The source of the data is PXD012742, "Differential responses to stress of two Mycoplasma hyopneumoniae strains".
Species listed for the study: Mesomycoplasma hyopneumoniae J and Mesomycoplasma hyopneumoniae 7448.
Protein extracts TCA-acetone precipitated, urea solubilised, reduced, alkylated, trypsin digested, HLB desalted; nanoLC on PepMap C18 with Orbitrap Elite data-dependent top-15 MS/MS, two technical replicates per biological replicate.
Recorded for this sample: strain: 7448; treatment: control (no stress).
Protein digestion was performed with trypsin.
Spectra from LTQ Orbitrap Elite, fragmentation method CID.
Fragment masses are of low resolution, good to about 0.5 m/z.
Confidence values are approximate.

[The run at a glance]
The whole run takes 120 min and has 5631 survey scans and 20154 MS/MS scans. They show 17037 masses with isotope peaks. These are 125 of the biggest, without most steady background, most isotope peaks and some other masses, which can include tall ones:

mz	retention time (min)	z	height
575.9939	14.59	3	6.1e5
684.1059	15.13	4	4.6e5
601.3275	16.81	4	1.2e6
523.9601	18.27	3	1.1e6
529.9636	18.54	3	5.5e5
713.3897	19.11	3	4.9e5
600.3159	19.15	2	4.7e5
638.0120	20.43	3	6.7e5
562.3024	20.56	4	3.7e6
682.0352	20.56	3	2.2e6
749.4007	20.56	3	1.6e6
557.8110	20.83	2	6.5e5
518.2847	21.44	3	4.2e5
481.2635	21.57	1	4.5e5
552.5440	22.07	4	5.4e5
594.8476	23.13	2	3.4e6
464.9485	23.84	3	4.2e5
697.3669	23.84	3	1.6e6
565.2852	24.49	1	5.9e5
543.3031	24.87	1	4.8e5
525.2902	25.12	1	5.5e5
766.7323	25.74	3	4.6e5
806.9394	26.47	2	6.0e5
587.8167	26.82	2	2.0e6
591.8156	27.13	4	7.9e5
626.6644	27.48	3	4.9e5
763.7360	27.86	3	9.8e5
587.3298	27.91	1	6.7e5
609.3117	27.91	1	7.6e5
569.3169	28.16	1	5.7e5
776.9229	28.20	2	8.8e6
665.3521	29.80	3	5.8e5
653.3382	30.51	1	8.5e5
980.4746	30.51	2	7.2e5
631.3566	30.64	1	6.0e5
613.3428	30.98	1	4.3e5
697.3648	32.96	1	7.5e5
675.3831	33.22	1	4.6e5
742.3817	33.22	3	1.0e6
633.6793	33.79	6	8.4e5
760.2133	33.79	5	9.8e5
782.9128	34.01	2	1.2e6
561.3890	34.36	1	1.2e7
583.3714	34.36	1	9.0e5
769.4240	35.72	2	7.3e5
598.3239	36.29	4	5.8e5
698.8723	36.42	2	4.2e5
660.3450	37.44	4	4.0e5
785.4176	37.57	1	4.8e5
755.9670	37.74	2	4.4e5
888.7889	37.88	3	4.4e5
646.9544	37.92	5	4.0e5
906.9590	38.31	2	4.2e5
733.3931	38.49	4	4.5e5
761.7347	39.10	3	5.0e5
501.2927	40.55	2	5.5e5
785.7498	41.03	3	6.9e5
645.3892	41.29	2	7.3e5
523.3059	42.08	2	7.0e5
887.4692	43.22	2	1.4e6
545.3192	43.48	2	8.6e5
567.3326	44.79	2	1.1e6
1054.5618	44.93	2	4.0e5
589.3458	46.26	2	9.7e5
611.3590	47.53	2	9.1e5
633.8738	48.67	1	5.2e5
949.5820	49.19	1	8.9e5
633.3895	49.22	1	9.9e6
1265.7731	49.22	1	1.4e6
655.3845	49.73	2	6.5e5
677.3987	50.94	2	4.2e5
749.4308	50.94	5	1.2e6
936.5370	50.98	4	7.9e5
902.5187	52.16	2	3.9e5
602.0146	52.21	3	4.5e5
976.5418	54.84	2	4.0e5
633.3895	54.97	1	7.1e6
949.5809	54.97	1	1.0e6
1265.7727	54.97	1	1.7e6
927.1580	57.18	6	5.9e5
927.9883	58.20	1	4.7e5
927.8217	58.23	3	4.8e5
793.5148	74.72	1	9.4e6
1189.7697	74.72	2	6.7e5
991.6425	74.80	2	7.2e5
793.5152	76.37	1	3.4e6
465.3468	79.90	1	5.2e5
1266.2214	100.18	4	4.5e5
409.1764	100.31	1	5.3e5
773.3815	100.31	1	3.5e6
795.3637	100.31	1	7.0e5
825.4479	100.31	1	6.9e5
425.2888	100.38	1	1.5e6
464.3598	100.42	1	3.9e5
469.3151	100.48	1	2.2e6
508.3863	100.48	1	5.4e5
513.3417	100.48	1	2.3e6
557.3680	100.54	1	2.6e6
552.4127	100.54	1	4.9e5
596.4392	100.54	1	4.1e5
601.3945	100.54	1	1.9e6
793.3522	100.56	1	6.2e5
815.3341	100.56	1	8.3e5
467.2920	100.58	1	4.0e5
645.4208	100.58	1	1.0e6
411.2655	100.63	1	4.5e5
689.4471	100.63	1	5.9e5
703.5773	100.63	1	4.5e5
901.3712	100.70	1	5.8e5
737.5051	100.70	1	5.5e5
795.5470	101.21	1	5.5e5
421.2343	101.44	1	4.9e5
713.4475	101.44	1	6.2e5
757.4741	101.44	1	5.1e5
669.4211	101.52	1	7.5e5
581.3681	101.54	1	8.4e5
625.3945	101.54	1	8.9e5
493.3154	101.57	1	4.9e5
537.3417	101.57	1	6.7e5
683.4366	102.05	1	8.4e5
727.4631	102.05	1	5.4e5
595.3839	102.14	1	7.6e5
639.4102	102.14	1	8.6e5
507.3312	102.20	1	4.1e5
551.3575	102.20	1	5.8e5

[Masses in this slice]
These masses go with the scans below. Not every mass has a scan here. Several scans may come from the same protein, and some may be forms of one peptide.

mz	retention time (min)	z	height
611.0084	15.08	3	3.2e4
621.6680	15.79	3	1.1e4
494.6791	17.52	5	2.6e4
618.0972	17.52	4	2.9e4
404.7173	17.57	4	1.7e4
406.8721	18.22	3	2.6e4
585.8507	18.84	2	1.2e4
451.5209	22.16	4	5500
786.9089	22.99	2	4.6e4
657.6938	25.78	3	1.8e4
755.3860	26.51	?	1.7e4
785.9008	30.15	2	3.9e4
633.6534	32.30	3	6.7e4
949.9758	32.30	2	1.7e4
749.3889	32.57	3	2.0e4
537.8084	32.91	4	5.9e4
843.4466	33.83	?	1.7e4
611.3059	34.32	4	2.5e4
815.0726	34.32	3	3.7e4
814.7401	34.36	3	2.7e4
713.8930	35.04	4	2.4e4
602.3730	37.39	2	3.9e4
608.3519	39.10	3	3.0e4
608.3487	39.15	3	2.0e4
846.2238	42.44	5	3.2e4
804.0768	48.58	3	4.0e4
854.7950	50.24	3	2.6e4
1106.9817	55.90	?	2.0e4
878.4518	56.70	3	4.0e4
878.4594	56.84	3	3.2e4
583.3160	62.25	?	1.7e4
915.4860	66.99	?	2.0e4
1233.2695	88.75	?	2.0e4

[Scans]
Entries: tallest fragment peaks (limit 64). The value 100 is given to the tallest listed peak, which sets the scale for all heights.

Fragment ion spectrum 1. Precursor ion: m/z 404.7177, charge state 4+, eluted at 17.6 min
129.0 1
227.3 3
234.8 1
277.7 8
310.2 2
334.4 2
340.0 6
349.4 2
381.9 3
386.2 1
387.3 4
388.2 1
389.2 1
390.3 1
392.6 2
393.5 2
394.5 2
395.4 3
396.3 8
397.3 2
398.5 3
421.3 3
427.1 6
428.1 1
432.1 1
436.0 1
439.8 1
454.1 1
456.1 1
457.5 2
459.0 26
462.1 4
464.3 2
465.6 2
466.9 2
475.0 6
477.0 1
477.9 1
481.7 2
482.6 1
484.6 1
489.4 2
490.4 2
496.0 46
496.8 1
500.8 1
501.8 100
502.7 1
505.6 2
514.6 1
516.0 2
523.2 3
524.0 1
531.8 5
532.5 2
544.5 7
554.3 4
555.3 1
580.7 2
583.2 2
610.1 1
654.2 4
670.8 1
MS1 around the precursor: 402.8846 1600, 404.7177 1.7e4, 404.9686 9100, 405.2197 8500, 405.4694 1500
Matched peaks:
mz,ion
554.3,y4
277.7,y4++
516.0,y8++
544.5,y9++ +G
459.0,y11+++ +RM
501.8,y12+++ +Q
475.0,b8++
531.8,b9++ +N
555.3,y4 isotope
Interpretation: LQRMGSKFNPFYK 0.99
From: Small ribosomal subunit protein bS16 (rpsP, Q4A879)

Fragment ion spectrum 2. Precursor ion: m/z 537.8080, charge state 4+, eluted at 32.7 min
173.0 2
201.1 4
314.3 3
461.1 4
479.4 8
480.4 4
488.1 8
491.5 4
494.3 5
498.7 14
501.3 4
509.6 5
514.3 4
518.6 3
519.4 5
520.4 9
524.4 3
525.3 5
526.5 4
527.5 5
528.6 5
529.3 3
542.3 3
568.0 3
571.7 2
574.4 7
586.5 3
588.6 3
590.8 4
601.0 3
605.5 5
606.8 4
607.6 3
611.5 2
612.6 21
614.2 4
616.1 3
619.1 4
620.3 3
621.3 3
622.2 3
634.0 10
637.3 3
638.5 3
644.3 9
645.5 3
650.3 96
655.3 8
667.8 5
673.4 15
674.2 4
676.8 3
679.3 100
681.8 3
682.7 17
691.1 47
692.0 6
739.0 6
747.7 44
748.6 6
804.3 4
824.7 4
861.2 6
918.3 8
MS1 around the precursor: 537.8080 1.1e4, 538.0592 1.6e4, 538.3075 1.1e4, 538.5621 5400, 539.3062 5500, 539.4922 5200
Matched peaks:
mz,ion
501.3,y4
634.0,y11++
691.1,y12++ +N
747.7,y13++ +I
498.7,y13+++
612.6,y16+++ +NNI
679.3,y18+++ +SL
201.1,b2 +IS
314.3,b3 +L
655.3,b6 +NNI
650.3,b12++ or y17+++
673.4,y18-H2O+++ or y18-NH3+++
Interpretation: ISLNNIINSNKSAYDIIKK 0.99
From: Protein P102-copy 1 (MHP7448_0199, Q4A8G6)

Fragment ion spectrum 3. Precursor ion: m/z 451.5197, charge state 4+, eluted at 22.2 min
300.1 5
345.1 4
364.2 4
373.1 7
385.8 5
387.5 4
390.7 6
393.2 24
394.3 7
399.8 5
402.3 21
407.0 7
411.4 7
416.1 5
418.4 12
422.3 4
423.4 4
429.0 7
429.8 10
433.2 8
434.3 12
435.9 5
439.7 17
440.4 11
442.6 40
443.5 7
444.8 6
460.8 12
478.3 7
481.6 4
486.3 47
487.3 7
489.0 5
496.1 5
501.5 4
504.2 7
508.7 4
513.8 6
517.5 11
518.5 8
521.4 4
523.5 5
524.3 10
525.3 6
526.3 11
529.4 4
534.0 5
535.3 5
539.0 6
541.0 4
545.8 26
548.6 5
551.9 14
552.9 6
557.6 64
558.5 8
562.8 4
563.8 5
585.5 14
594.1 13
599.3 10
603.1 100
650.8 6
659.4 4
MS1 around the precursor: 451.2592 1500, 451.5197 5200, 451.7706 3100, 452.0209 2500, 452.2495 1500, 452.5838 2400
Matched peaks:
mz,ion
460.8,y7++
517.5,y8++ +L
545.8,y9++ +G
603.1,y10++ +N
373.1,b3 +RSE
486.3,b4 +L
599.3,b5 +I
442.6,b8++ +NGL
487.3,b4 isotope
Interpretation: RSELINGLIRNYVKK 0.98
From: Protein P102-copy 1 (MHP7448_0199, Q4A8G6)

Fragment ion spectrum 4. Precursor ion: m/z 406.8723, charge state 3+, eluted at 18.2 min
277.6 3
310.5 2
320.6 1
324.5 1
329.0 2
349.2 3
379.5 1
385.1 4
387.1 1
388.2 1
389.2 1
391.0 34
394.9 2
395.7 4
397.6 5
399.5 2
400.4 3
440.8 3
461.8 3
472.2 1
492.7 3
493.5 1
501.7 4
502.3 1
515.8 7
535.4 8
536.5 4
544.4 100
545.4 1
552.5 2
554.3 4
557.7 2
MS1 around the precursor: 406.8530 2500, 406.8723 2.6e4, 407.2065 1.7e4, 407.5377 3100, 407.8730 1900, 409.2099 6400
Compared with scan 1, the neutral mass is about 397.25 Da lighter. Recurring here: scan 1's y4, y8++ and y9++.
Matched peaks:
mz,ion
554.3,y4
515.8,y8++
544.4,y9++ +G
535.4,y9-H2O++
Interpretation: MGSKFNPFYK 0.95
From: Small ribosomal subunit protein bS16 (rpsP, Q4A879)

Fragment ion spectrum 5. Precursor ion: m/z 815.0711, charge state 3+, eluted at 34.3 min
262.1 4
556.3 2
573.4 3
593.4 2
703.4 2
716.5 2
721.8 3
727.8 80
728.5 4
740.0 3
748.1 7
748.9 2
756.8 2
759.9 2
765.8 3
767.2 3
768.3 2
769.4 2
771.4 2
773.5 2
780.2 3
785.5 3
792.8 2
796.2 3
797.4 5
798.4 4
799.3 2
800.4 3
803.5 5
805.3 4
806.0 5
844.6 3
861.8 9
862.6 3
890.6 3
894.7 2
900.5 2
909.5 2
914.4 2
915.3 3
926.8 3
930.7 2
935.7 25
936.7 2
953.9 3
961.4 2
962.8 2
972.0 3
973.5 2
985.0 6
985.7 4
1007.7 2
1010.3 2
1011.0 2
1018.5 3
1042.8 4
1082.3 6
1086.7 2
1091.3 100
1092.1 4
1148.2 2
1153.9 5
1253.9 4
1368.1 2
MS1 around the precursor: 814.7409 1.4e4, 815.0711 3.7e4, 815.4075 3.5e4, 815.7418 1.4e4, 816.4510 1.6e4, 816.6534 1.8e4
Matched peaks:
mz,ion
748.1,y13++
935.7,y16++ +FLD
985.0,y17++ +V
1042.8,y18++ +D
1091.3,y19++ +P
727.8,y19+++
262.1,b2 +FN
573.4,b5 +PDV
800.4,y7-H2O
953.9,b17-H2O++
861.8,y15++ or b15-H2O++
Interpretation: FNPDVFLDGTINYQDQGKDKK via the M+1 peak 0.85; or something unlisted 0.15
From: Protein P102-copy 1 (MHP7448_0199, Q4A8G6)

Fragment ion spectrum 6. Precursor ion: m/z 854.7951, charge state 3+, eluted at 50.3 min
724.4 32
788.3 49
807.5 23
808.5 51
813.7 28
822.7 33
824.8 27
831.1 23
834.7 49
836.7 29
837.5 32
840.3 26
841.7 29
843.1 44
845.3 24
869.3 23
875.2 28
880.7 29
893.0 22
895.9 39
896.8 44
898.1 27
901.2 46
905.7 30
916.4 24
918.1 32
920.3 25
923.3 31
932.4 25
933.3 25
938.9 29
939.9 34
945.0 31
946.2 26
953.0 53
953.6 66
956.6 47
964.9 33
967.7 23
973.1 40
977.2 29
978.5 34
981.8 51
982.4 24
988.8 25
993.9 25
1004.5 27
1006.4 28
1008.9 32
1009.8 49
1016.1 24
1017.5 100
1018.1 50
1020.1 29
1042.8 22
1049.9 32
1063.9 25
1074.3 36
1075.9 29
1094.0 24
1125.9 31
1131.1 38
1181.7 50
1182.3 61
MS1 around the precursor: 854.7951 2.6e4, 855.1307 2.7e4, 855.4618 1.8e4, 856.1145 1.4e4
Matched peaks:
mz,ion
808.5,y7
1008.9,y9 +SI
953.0,y17++
1017.5,y18++ +E
1074.3,y19++ +L
1131.1,y20++ +N
1181.7,y21++ +T
956.6,b9
1016.1,b18++
Interpretation: TVTNLENPSEEVLKSIYLLNTGK 0.99
From: Protein P102-copy 1 (MHP7448_0199, Q4A8G6)

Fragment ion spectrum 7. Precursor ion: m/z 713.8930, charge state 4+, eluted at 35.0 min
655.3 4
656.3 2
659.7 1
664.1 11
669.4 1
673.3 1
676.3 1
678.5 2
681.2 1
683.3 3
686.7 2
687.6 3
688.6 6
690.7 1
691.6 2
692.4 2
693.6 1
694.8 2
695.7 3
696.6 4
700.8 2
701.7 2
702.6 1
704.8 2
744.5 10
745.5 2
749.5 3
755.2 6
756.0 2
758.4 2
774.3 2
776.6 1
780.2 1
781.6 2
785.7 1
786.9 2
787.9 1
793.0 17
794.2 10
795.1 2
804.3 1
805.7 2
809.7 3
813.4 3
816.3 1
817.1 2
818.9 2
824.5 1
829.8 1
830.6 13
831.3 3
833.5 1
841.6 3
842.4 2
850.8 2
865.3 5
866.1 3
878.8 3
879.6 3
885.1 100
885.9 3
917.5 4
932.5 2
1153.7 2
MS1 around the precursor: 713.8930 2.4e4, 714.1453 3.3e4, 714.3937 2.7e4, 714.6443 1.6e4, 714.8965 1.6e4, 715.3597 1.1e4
Matched peaks:
mz,ion
793.0,y20+++
830.6,y21+++ +L
885.1,y22+++ +Y
744.5,y6 or y12++
Interpretation: SIYLLNTGKYLVDQDQEKVKQELK 0.99
From: Protein P102-copy 1 (MHP7448_0199, Q4A8G6)

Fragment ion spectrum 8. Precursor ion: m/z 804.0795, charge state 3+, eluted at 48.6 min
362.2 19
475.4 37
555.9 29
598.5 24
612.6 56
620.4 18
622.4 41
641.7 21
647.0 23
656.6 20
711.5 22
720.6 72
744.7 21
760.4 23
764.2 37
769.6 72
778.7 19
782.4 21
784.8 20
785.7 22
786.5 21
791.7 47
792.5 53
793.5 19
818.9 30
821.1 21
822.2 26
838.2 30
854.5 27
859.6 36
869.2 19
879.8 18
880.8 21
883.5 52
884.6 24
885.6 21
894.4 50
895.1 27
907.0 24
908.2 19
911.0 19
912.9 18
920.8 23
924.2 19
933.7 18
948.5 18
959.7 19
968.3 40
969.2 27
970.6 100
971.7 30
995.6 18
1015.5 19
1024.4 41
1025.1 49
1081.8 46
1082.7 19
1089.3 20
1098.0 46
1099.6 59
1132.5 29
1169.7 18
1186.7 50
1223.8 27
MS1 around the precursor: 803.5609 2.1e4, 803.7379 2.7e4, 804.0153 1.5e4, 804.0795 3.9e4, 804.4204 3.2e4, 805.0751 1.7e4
Matched peaks:
mz,ion
362.2,y3 +NTK
475.4,y4 +L
622.4,y5 +F
769.6,y6 +F
883.5,y7 +N
970.6,y8 +S
1099.6,y9 +E
1186.7,y10 +S
838.2,y14++
1098.0,y18++
620.4,b5
995.6,b8 +DLF
555.9,b9++ +D
1223.8,b10 +L
612.6,b10++
720.6,b12++ +SE
764.2,b13++ +S
821.1,b14++ +N
894.4,b15++ +F
968.3,b16++ +F
1081.8,b18++ +LN
1169.7,y10-NH3
647.0,b11-H2O++
711.5,b12-H2O++
1015.5,b17-H2O++
884.6,y7 isotope
971.7,y8 isotope
Interpretation: SKEFKDLFDLSESNFFLNTK via the M+1 peak 0.98
From: Protein P102-copy 1 (MHP7448_0199, Q4A8G6)

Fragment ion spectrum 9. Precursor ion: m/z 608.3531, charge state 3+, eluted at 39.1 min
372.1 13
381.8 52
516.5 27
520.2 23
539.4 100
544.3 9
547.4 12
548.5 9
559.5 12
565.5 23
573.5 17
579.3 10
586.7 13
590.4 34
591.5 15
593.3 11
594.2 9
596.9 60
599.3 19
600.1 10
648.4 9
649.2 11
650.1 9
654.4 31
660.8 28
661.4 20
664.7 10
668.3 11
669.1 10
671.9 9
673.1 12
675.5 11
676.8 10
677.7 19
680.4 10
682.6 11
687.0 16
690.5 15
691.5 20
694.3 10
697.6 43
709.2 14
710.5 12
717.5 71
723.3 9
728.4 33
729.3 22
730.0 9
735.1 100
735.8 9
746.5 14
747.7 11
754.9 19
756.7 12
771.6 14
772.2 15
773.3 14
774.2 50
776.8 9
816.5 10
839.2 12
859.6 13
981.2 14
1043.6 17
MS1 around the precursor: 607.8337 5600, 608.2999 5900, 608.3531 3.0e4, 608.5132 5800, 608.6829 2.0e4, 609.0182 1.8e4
Matched peaks:
mz,ion
520.2,y4
648.4,y5 +K
381.8,y6++ +N
539.4,y9++ +LSD
596.9,y10++ +D
717.5,y12++ +LK
774.2,y13++ +I
746.5,b6
859.6,b7 +L
728.4,b6-H2O
Interpretation: EFILKDLSDNKLIFK 0.99
From: Protein P102-copy 1 (MHP7448_0199, Q4A8G6)

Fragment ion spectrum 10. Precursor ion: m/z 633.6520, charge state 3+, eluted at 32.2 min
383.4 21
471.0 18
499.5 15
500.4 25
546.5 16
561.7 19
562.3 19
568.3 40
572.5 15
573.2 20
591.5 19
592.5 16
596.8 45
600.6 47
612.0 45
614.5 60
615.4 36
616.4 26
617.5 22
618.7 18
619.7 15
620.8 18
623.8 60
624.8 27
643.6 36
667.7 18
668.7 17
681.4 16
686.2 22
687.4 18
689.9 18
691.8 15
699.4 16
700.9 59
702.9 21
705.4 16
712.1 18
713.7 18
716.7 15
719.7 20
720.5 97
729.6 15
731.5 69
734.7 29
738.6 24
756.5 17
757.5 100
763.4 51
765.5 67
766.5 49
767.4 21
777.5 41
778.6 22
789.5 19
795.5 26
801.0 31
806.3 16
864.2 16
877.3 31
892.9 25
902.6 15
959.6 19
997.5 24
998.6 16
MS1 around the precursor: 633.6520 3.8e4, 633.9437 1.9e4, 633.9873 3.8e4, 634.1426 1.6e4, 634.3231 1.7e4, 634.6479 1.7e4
Matched peaks:
mz,ion
500.4,y4
614.5,y5 +N
777.5,y6 +Y
997.5,y8 +GY
499.5,y8++
591.5,y10++ +AL
864.2,y14++
892.9,y15++ +G
789.5,b7
902.6,b8 +L
959.6,b9 +G
643.6,b11++ +YY
877.3,b15++
778.6,y6 isotope
998.6,y8 isotope
Interpretation: DGRFIEALGYYNPQQK 0.99
From: Small ribosomal subunit protein bS16 (rpsP, Q4A879)

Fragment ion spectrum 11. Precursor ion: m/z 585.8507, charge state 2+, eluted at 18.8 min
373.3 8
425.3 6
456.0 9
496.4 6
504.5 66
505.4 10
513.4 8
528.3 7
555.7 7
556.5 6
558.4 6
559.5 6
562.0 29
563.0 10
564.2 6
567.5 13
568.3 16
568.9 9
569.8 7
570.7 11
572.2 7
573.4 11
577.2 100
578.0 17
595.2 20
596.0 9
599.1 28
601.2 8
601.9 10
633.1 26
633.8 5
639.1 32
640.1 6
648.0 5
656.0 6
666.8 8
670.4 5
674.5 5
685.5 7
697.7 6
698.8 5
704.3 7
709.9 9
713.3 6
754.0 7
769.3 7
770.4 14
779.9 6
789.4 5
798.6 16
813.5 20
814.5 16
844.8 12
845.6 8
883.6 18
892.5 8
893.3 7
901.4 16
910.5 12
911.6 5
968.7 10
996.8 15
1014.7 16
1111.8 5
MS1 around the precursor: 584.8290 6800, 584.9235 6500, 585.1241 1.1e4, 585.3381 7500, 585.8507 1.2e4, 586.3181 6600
Matched peaks:
mz,ion
798.6,y7
1014.7,y9 +SE
373.3,b3 +RSE
713.3,b6 +LIN
770.4,b7 +G
883.6,b8 +L
996.8,b9 +I
910.5,y8-NH3
577.2,prec-H2O++
911.6,y8-NH3 isotope
Interpretation: RSELINGLIR 0.99
From: Protein P102-copy 1 (MHP7448_0199, Q4A8G6)

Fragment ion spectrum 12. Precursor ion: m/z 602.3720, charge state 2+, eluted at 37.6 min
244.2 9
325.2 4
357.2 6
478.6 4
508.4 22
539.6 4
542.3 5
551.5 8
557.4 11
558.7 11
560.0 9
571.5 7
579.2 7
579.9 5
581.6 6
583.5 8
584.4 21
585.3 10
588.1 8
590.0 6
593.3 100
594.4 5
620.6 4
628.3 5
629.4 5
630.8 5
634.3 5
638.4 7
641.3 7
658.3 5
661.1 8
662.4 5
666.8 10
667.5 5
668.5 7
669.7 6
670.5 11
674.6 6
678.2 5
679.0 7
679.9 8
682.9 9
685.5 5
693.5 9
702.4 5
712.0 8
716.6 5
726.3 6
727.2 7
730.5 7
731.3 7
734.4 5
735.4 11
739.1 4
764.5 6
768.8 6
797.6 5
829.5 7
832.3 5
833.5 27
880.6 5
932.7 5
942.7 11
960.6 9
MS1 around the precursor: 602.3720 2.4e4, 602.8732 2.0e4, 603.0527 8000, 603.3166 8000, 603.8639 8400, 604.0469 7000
Matched peaks:
mz,ion
357.2,y3 +IPK
557.4,y5 +SI
670.5,y6 +L
833.5,y7 +Y
734.4,b7
960.6,b9 +II
508.4,y9-H2O++
829.5,b8-H2O
244.2,y2 or a3
593.3,prec-H2O++
Interpretation: IGTVYLSIIPK 0.99
From: Protein P102-copy 1 (MHP7448_0199, Q4A8G6)

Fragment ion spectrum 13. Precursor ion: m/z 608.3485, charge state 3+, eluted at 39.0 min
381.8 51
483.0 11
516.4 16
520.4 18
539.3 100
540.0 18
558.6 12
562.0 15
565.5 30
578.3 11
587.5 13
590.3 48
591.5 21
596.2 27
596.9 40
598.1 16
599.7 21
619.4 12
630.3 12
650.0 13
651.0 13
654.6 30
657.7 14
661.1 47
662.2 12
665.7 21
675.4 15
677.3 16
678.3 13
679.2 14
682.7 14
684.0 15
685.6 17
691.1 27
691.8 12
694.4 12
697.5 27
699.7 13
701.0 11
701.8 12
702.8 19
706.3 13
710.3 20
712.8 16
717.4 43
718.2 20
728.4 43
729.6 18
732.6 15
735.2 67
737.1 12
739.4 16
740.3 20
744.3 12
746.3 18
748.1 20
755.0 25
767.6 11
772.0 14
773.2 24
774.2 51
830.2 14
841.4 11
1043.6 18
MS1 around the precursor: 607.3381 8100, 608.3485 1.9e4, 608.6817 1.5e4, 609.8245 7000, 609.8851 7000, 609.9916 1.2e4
Same precursor as scan 9 and at about the same time. Shared peaks include scan 9's y4, y6++, y9++, y10++, y12++ and y13++.
Matched peaks:
mz,ion
520.4,y4
381.8,y6++ +NK
483.0,y8++ +SD
539.3,y9++ +L
596.9,y10++ +D
661.1,y11++ +K
717.4,y12++ +L
774.2,y13++ +I
565.5,y14+++ +F
728.4,b6-H2O
729.6,b6-H2O isotope
Interpretation: EFILKDLSDNKLIFK 0.99
From: Protein P102-copy 1 (MHP7448_0199, Q4A8G6)

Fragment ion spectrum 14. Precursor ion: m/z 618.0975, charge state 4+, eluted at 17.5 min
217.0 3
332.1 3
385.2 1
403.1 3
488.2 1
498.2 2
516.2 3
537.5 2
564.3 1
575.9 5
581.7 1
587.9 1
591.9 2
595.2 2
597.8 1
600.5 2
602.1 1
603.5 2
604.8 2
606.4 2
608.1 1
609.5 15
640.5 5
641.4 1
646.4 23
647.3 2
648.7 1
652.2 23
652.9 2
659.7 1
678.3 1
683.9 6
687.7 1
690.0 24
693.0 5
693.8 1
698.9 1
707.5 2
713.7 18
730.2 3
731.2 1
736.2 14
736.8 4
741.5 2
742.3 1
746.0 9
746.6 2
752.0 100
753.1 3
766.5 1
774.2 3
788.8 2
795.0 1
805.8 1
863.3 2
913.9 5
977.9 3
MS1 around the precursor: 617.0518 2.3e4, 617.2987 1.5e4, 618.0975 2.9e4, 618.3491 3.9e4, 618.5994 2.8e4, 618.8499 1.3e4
Matched peaks:
mz,ion
603.5,y5
591.9,y10++
609.5,y16+++
977.9,y17++ +Q
652.2,y17+++
690.0,y18+++ +I
752.0,y20+++ +DA
217.0,b2 +SE
332.1,b3 +D
403.1,b4 +A
516.2,b5 +I
498.2,b5-H2O
646.4,y17-H2O+++ or y17-NH3+++
746.0,y20-H2O+++ or b20+++
Interpretation: SEDAIQTDQGLELKKPLKLQSK 0.99
From: Protein P102-copy 1 (MHP7448_0199, Q4A8G6)

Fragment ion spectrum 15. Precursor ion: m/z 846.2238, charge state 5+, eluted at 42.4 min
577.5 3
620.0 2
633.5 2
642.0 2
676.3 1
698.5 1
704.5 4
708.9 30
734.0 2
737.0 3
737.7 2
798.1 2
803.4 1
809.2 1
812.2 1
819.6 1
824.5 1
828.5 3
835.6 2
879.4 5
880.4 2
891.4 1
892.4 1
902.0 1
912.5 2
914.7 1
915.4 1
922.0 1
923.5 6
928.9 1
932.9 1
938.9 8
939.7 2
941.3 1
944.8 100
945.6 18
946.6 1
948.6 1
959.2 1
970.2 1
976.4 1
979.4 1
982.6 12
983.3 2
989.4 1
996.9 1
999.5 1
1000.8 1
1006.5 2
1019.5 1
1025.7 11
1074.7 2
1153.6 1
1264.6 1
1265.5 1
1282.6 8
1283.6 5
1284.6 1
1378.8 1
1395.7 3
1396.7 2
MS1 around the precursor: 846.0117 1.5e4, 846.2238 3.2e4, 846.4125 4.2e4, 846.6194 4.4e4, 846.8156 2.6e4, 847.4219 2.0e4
Matched peaks:
mz,ion
879.4,y22+++
944.8,y24+++ +PV
1025.7,y26+++ +EI
1006.5,b9
1282.6,b11 +FE
1395.7,b12 +I
982.6,y8-H2O or y25+++
1283.6,b11 isotope
1396.7,b12 isotope
Interpretation: IGLYNDSENFEIPVDELNHAQFDVLDTHPMM(+15.99)RPKPK via the M+1 peak 0.45; or IGLYNDSENFEIPVDELNHAQFDVLDTHPM(+15.99)MRPKPK via the M+1 peak 0.35; or IGLYNDSENFEIPVDELN(+0.98)HAQFDVLDTHPM(+15.99)MRPKPK 0.05; or something unlisted 0.15
From: Immunoglobulin-blocking virulence protein (MHP7448_0620, Q4A7A6)

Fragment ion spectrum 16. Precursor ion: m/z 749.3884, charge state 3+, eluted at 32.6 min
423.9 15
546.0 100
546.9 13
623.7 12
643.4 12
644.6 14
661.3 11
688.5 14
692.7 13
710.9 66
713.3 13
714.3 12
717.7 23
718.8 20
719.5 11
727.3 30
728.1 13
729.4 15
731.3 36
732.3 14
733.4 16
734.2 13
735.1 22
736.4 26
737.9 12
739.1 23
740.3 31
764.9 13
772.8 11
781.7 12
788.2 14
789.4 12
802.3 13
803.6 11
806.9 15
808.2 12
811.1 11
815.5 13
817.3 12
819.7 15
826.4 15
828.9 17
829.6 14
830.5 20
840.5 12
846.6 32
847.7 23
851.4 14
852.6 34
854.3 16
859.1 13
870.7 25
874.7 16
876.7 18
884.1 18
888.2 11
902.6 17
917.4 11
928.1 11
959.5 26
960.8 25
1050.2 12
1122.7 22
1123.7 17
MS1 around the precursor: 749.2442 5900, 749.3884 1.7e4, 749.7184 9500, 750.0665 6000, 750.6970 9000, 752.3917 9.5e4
Matched peaks:
mz,ion
846.6,y7
710.9,y18+++
902.6,b8
1122.7,b10 +GY
643.4,b11++ +Y
1050.2,b18++
Interpretation: DGRFIEALGYYNPQQKFAK via the M+1 peak 0.75; or DGRFIEALGYYN(+0.98)PQQKFAK 0.15; or DGRFIEALGYYNPQQ(+0.98)KFAK 0.05
A deamidated peptide is hard to tell from a heavier isotope of the unmodified one.
From: Small ribosomal subunit protein bS16 (rpsP, Q4A879)

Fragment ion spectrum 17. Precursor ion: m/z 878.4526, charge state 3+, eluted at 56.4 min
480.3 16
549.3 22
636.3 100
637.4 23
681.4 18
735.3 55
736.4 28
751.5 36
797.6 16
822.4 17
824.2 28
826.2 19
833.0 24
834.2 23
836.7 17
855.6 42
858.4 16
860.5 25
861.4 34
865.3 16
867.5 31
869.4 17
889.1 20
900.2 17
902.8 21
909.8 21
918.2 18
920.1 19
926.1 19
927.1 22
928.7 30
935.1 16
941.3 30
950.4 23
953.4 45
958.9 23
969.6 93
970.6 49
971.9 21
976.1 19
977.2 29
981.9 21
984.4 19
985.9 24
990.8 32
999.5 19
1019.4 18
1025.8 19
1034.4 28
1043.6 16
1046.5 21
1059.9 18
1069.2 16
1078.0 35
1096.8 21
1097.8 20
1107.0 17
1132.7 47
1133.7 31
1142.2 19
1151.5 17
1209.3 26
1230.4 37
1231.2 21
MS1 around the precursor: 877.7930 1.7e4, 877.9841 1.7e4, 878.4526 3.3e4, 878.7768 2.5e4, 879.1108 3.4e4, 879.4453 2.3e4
Matched peaks:
mz,ion
480.3,y4
855.6,y7 +YLV
1096.8,y10 +GAI
1230.4,y22++
1078.0,b20++
867.5,b8-H2O
Interpretation: SSNPEKEISTSLYTGAIYLVFDAK 0.90
From: Protein P102-copy 1 (MHP7448_0199, Q4A8G6)

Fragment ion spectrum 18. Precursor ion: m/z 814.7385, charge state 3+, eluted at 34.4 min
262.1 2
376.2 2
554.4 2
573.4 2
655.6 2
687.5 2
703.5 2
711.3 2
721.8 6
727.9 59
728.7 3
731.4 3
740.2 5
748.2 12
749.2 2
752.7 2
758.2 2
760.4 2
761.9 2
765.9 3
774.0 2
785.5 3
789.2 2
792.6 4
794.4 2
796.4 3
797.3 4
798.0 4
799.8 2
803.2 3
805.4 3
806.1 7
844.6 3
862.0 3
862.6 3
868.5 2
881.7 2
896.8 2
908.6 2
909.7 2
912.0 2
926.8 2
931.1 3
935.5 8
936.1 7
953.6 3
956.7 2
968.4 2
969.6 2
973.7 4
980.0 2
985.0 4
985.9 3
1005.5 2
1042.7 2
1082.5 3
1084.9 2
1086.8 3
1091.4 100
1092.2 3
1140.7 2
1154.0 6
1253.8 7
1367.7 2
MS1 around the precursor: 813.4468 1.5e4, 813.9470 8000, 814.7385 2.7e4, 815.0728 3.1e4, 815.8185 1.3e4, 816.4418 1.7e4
Matched peaks:
mz,ion
748.2,y13++
935.5,y16++ +FLD
985.0,y17++ +V
1042.7,y18++ +D
1091.4,y19++ +P
727.9,y19+++
262.1,b2 +FN
Interpretation: FNPDVFLDGTINYQDQGKDKK 0.99
From: Protein P102-copy 1 (MHP7448_0199, Q4A8G6)

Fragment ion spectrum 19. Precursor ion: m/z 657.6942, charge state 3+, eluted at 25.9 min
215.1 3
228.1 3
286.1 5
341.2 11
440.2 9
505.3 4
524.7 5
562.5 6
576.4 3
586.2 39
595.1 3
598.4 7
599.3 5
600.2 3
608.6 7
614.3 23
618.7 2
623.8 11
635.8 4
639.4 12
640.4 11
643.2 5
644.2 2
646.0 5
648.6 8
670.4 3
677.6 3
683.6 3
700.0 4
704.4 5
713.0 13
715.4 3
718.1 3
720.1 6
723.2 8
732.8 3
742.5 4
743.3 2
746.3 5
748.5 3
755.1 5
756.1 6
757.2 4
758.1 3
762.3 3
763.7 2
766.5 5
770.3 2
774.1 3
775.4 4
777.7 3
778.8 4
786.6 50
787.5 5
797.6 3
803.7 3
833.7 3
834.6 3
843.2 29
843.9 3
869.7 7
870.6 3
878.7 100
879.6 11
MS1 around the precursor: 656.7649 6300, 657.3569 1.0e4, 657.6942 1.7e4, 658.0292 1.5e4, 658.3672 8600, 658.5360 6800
Matched peaks:
mz,ion
505.3,y5
713.0,y13++
786.6,y14++ +F
843.2,y15++ +I
878.7,y16++ +A
586.2,y16+++
623.8,y17+++ +L
215.1,b2 +TL
286.1,b3 +A
775.4,b7
Interpretation: TLAIFNDKSFAEKGSLTK via the M+1 peak 0.90
From: Protein P102-copy 1 (MHP7448_0199, Q4A8G6)

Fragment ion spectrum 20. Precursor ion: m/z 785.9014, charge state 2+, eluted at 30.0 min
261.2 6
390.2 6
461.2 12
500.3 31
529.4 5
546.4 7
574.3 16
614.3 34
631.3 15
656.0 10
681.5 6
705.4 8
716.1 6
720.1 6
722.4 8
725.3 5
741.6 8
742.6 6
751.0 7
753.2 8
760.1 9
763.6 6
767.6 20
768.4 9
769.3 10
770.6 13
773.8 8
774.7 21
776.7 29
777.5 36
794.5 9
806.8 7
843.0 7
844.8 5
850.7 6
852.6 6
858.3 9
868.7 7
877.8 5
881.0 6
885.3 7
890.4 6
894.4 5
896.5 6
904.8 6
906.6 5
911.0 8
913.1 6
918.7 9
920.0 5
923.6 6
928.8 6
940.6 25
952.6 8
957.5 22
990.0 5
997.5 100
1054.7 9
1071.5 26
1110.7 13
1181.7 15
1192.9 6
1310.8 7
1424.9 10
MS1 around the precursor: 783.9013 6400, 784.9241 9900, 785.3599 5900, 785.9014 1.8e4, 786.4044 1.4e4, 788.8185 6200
Compared with scan 10, this peptide measures about 328.15 Da lighter. Recurring here: that scan's y4, y5, y6 and y8. Shifted by that mass: scan 10's b7 to 461.2 (b4 here), b8 to 574.3 (b5 here), b9 to 631.3 (b6 here).
Matched peaks:
mz,ion
500.3,y4
614.3,y5 +N
777.5,y6 +Y
940.6,y7 +Y
997.5,y8 +G
1110.7,y9 +L
1181.7,y10 +A
1310.8,y11 +E
656.0,y11++
261.2,b2 +FI
390.2,b3 +E
461.2,b4 +A
574.3,b5 +L
631.3,b6 +G
794.5,b7 +Y
957.5,b8 +Y
1071.5,b9 +N
1424.9,b12 +PQQ
923.6,y7-NH3
1054.7,b9-NH3
546.4,a5
Interpretation: FIEALGYYNPQQK 0.99
From: Small ribosomal subunit protein bS16 (rpsP, Q4A879)

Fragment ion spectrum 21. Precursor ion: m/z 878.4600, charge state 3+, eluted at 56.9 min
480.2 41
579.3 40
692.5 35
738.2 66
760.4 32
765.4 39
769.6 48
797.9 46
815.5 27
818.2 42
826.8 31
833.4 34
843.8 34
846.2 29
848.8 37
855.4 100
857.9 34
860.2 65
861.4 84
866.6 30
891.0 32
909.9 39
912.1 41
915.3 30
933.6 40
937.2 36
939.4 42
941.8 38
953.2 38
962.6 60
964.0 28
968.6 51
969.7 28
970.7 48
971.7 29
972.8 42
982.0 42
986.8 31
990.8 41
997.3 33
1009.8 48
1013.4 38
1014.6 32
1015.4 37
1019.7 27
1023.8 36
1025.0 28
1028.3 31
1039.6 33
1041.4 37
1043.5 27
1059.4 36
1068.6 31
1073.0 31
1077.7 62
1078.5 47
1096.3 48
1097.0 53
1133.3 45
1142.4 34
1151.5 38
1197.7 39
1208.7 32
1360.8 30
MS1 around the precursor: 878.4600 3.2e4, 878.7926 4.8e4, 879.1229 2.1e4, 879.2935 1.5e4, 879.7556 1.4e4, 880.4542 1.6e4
The same precursor as scan 17 and at about the same time. The peaks in common include scan 17's b20++, y4 and y7.
Matched peaks:
mz,ion
480.2,y4
579.3,y5 +V
692.5,y6 +L
855.4,y7 +Y
968.6,y8 +I
1039.6,y9 +A
1197.7,y11 +TG
1360.8,y12 +Y
769.6,b14++
797.9,b15++ +G
833.4,b16++ +A
1028.3,b19++ +IYL
1077.7,b20++ +V
1208.7,b22++ +FD
969.7,y8 isotope
Interpretation: SSNPEKEISTSLYTGAIYLVFDAK 0.99
From: Protein P102-copy 1 (MHP7448_0199, Q4A8G6)

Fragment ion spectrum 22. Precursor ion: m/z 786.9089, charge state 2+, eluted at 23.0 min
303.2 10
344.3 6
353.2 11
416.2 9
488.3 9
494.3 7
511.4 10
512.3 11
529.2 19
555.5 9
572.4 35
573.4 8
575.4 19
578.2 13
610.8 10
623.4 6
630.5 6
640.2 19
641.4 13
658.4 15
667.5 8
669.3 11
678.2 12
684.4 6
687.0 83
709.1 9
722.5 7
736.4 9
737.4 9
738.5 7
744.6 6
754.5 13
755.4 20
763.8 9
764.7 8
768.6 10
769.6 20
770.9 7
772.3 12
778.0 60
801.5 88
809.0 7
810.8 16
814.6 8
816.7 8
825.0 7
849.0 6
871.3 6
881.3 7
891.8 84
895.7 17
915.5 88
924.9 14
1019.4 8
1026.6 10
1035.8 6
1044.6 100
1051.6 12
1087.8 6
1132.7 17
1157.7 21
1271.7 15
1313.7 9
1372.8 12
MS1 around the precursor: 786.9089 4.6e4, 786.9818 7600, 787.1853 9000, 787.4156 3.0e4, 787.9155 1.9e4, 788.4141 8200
Matched peaks:
mz,ion
488.3,y4
801.5,y7 +PSE
915.5,y8 +N
1044.6,y9 +E
1157.7,y10 +L
1271.7,y11 +N
1372.8,y12 +T
687.0,y12++
736.4,y13++ +V
416.2,b4
529.2,b5 +L
658.4,b6 +E
772.3,b7 +N
1313.7,b12
1026.6,y9-H2O
511.4,b5-H2O
512.3,b5-NH3
754.5,b7-H2O
755.4,b7-NH3
630.5,a6
778.0,prec-H2O++
Interpretation: TVTNLENPSEEVLK 0.99
From: Protein P102-copy 1 (MHP7448_0199, Q4A8G6)

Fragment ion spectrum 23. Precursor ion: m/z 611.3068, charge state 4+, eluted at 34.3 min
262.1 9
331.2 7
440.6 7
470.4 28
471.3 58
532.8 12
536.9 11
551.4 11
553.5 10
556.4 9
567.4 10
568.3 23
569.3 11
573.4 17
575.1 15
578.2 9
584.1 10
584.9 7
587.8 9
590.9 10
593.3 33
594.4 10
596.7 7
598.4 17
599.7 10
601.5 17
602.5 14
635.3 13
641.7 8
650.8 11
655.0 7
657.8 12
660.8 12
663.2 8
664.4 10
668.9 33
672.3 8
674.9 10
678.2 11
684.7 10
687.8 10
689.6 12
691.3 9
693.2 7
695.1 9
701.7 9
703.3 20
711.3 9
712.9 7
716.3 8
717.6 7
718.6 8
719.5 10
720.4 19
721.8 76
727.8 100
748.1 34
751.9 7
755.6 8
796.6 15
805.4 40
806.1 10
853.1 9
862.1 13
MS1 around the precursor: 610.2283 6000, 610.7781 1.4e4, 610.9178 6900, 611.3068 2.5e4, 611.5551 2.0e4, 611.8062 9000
The same neutral mass as scan 18, at another charge and at about the same time. The peaks in common include that scan's b2, y13++ and y19+++.
Matched peaks:
mz,ion
668.9,y11++
719.5,y12++ +T
748.1,y13++ +G
805.4,y14++ +D
862.1,y15++ +L
727.8,y19+++
262.1,b2 +FN
720.4,b6
331.2,a3
703.3,y6 or b6-NH3
Interpretation: FNPDVFLDGTINYQDQGKDKK 0.99
From: Protein P102-copy 1 (MHP7448_0199, Q4A8G6)

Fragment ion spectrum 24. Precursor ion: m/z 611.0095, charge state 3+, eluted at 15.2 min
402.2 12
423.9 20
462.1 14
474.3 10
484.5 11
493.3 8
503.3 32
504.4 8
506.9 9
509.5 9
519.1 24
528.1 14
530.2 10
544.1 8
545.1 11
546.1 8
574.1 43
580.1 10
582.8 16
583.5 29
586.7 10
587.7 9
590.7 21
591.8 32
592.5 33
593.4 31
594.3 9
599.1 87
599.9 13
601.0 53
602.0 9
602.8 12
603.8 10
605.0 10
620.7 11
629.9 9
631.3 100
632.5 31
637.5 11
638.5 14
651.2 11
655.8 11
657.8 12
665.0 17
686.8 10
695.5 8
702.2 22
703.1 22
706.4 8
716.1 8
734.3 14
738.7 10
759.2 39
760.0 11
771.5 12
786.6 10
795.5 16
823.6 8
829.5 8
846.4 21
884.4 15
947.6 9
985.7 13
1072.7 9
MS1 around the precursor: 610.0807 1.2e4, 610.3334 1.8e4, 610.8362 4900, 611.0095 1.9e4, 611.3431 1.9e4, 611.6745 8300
Matched peaks:
mz,ion
402.2,y3 +NLR
503.3,y4 +T
574.1,y5 +A
631.3,y6 +G
759.2,y7 +Q
846.4,y8 +S
423.9,y8++
474.3,y9++ +T
695.5,y14++
795.5,y16++ +VT
884.4,b9
493.3,b10++ +T
601.0,b12++ +SQ
665.0,b14++ +GA
591.8,b12-H2O++
605.0,prec-H2O+++
504.4,y4 isotope
632.5,y6 isotope
Interpretation: IKVTGNGTLTSQGATNLR 0.99
From: Immunoglobulin-blocking virulence protein (MHP7448_0620, Q4A7A6)

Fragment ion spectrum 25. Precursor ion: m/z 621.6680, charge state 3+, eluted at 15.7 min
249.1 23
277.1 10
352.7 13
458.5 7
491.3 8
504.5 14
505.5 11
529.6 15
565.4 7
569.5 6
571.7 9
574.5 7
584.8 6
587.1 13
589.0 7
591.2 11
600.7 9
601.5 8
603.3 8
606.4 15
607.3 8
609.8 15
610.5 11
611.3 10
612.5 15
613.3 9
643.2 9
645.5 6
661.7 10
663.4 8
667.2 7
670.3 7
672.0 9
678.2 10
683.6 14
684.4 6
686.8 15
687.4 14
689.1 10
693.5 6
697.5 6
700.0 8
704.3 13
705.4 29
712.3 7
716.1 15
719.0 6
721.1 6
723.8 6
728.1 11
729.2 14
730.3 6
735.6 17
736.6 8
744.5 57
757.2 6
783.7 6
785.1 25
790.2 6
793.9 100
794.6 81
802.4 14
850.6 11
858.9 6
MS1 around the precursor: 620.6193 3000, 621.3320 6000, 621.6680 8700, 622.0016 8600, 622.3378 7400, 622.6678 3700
Matched peaks:
mz,ion
645.5,y5
565.4,y9++
686.8,y11++ +QD
793.9,y13++ +VD
277.1,b2 +YL
491.3,b4 +VD
609.8,b10++
802.4,b13++ +KQE
858.9,b14++ +L
249.1,a2
744.5,y6 or y12++
Interpretation: YLVDQDQEKVKQELK 0.99
From: Protein P102-copy 1 (MHP7448_0199, Q4A8G6)

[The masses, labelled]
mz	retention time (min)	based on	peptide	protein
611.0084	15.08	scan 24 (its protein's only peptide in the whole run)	IKVTGNGTLTSQGATNLR	Immunoglobulin-blocking virulence protein (Q4A7A6) (rests on one peptide)
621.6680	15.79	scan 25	YLVDQDQEKVKQELK	Protein P102-copy 1 (Q4A8G6)
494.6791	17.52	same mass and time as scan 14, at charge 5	SEDAIQTDQGLELKKPLKLQSK	Protein P102-copy 1 (Q4A8G6)
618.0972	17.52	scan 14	SEDAIQTDQGLELKKPLKLQSK	Protein P102-copy 1 (Q4A8G6)
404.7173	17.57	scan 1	LQRMGSKFNPFYK	rpsP
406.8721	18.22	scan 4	MGSKFNPFYK	rpsP
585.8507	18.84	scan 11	RSELINGLIR	Protein P102-copy 1 (Q4A8G6)
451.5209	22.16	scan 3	RSELINGLIRNYVKK	Protein P102-copy 1 (Q4A8G6)
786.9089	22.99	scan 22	TVTNLENPSEEVLK	Protein P102-copy 1 (Q4A8G6)
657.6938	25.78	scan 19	TLAIFNDKSFAEKGSLTK via the M+1 peak	Protein P102-copy 1 (Q4A8G6)
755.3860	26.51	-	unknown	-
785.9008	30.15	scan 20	FIEALGYYNPQQK	rpsP
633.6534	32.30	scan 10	DGRFIEALGYYNPQQK	rpsP
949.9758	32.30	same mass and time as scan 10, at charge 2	DGRFIEALGYYNPQQK	rpsP
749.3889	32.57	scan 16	DGRFIEALGYYNPQQKFAK via the M+1 peak (uncertain)	rpsP
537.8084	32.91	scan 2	ISLNNIINSNKSAYDIIKK	Protein P102-copy 1 (Q4A8G6)
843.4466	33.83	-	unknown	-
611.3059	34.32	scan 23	FNPDVFLDGTINYQDQGKDKK	Protein P102-copy 1 (Q4A8G6)
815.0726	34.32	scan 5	FNPDVFLDGTINYQDQGKDKK via the M+1 peak	Protein P102-copy 1 (Q4A8G6)
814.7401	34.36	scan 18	FNPDVFLDGTINYQDQGKDKK	Protein P102-copy 1 (Q4A8G6)
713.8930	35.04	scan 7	SIYLLNTGKYLVDQDQEKVKQELK	Protein P102-copy 1 (Q4A8G6)
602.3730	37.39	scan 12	IGTVYLSIIPK	Protein P102-copy 1 (Q4A8G6)
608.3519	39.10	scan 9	EFILKDLSDNKLIFK	Protein P102-copy 1 (Q4A8G6)
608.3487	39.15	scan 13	EFILKDLSDNKLIFK	Protein P102-copy 1 (Q4A8G6)
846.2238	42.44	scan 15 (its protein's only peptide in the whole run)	IGLYNDSENFEIPVDELNHAQFDVLDTHPMM(+15.99)RPKPK via the M+1 peak (modification uncertain)	Immunoglobulin-blocking virulence protein (Q4A7A6) (rests on one peptide)
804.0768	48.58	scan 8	SKEFKDLFDLSESNFFLNTK via the M+1 peak	Protein P102-copy 1 (Q4A8G6)
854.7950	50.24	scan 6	TVTNLENPSEEVLKSIYLLNTGK	Protein P102-copy 1 (Q4A8G6)
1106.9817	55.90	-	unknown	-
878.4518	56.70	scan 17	SSNPEKEISTSLYTGAIYLVFDAK	Protein P102-copy 1 (Q4A8G6)
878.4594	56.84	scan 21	SSNPEKEISTSLYTGAIYLVFDAK	Protein P102-copy 1 (Q4A8G6)
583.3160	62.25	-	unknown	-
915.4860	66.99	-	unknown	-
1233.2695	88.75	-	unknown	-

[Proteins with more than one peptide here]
- Scans 1, 4, 10, 16 and 20: 5 peptides of Small ribosomal subunit protein bS16 (rpsP, Q4A879). These scans cover residues 6-18 and 29-47 of its 88 residues.
- Scans 2, 3, 5, 6, 7, 8, 9, 11, 12, 13, 14, 17, 18, 19, 21, 22, 23 and 25: 14 peptides of Protein P102-copy 1 (MHP7448_0199, Q4A8G6). These scans cover residues 340-370, 472-509, 652-752 and 872-904 of its 904 residues.
- Scans 15 and 24: 2 peptides of Immunoglobulin-blocking virulence protein (MHP7448_0620, Q4A7A6). These scans cover residues 716-751 and 763-780 of its 832 residues.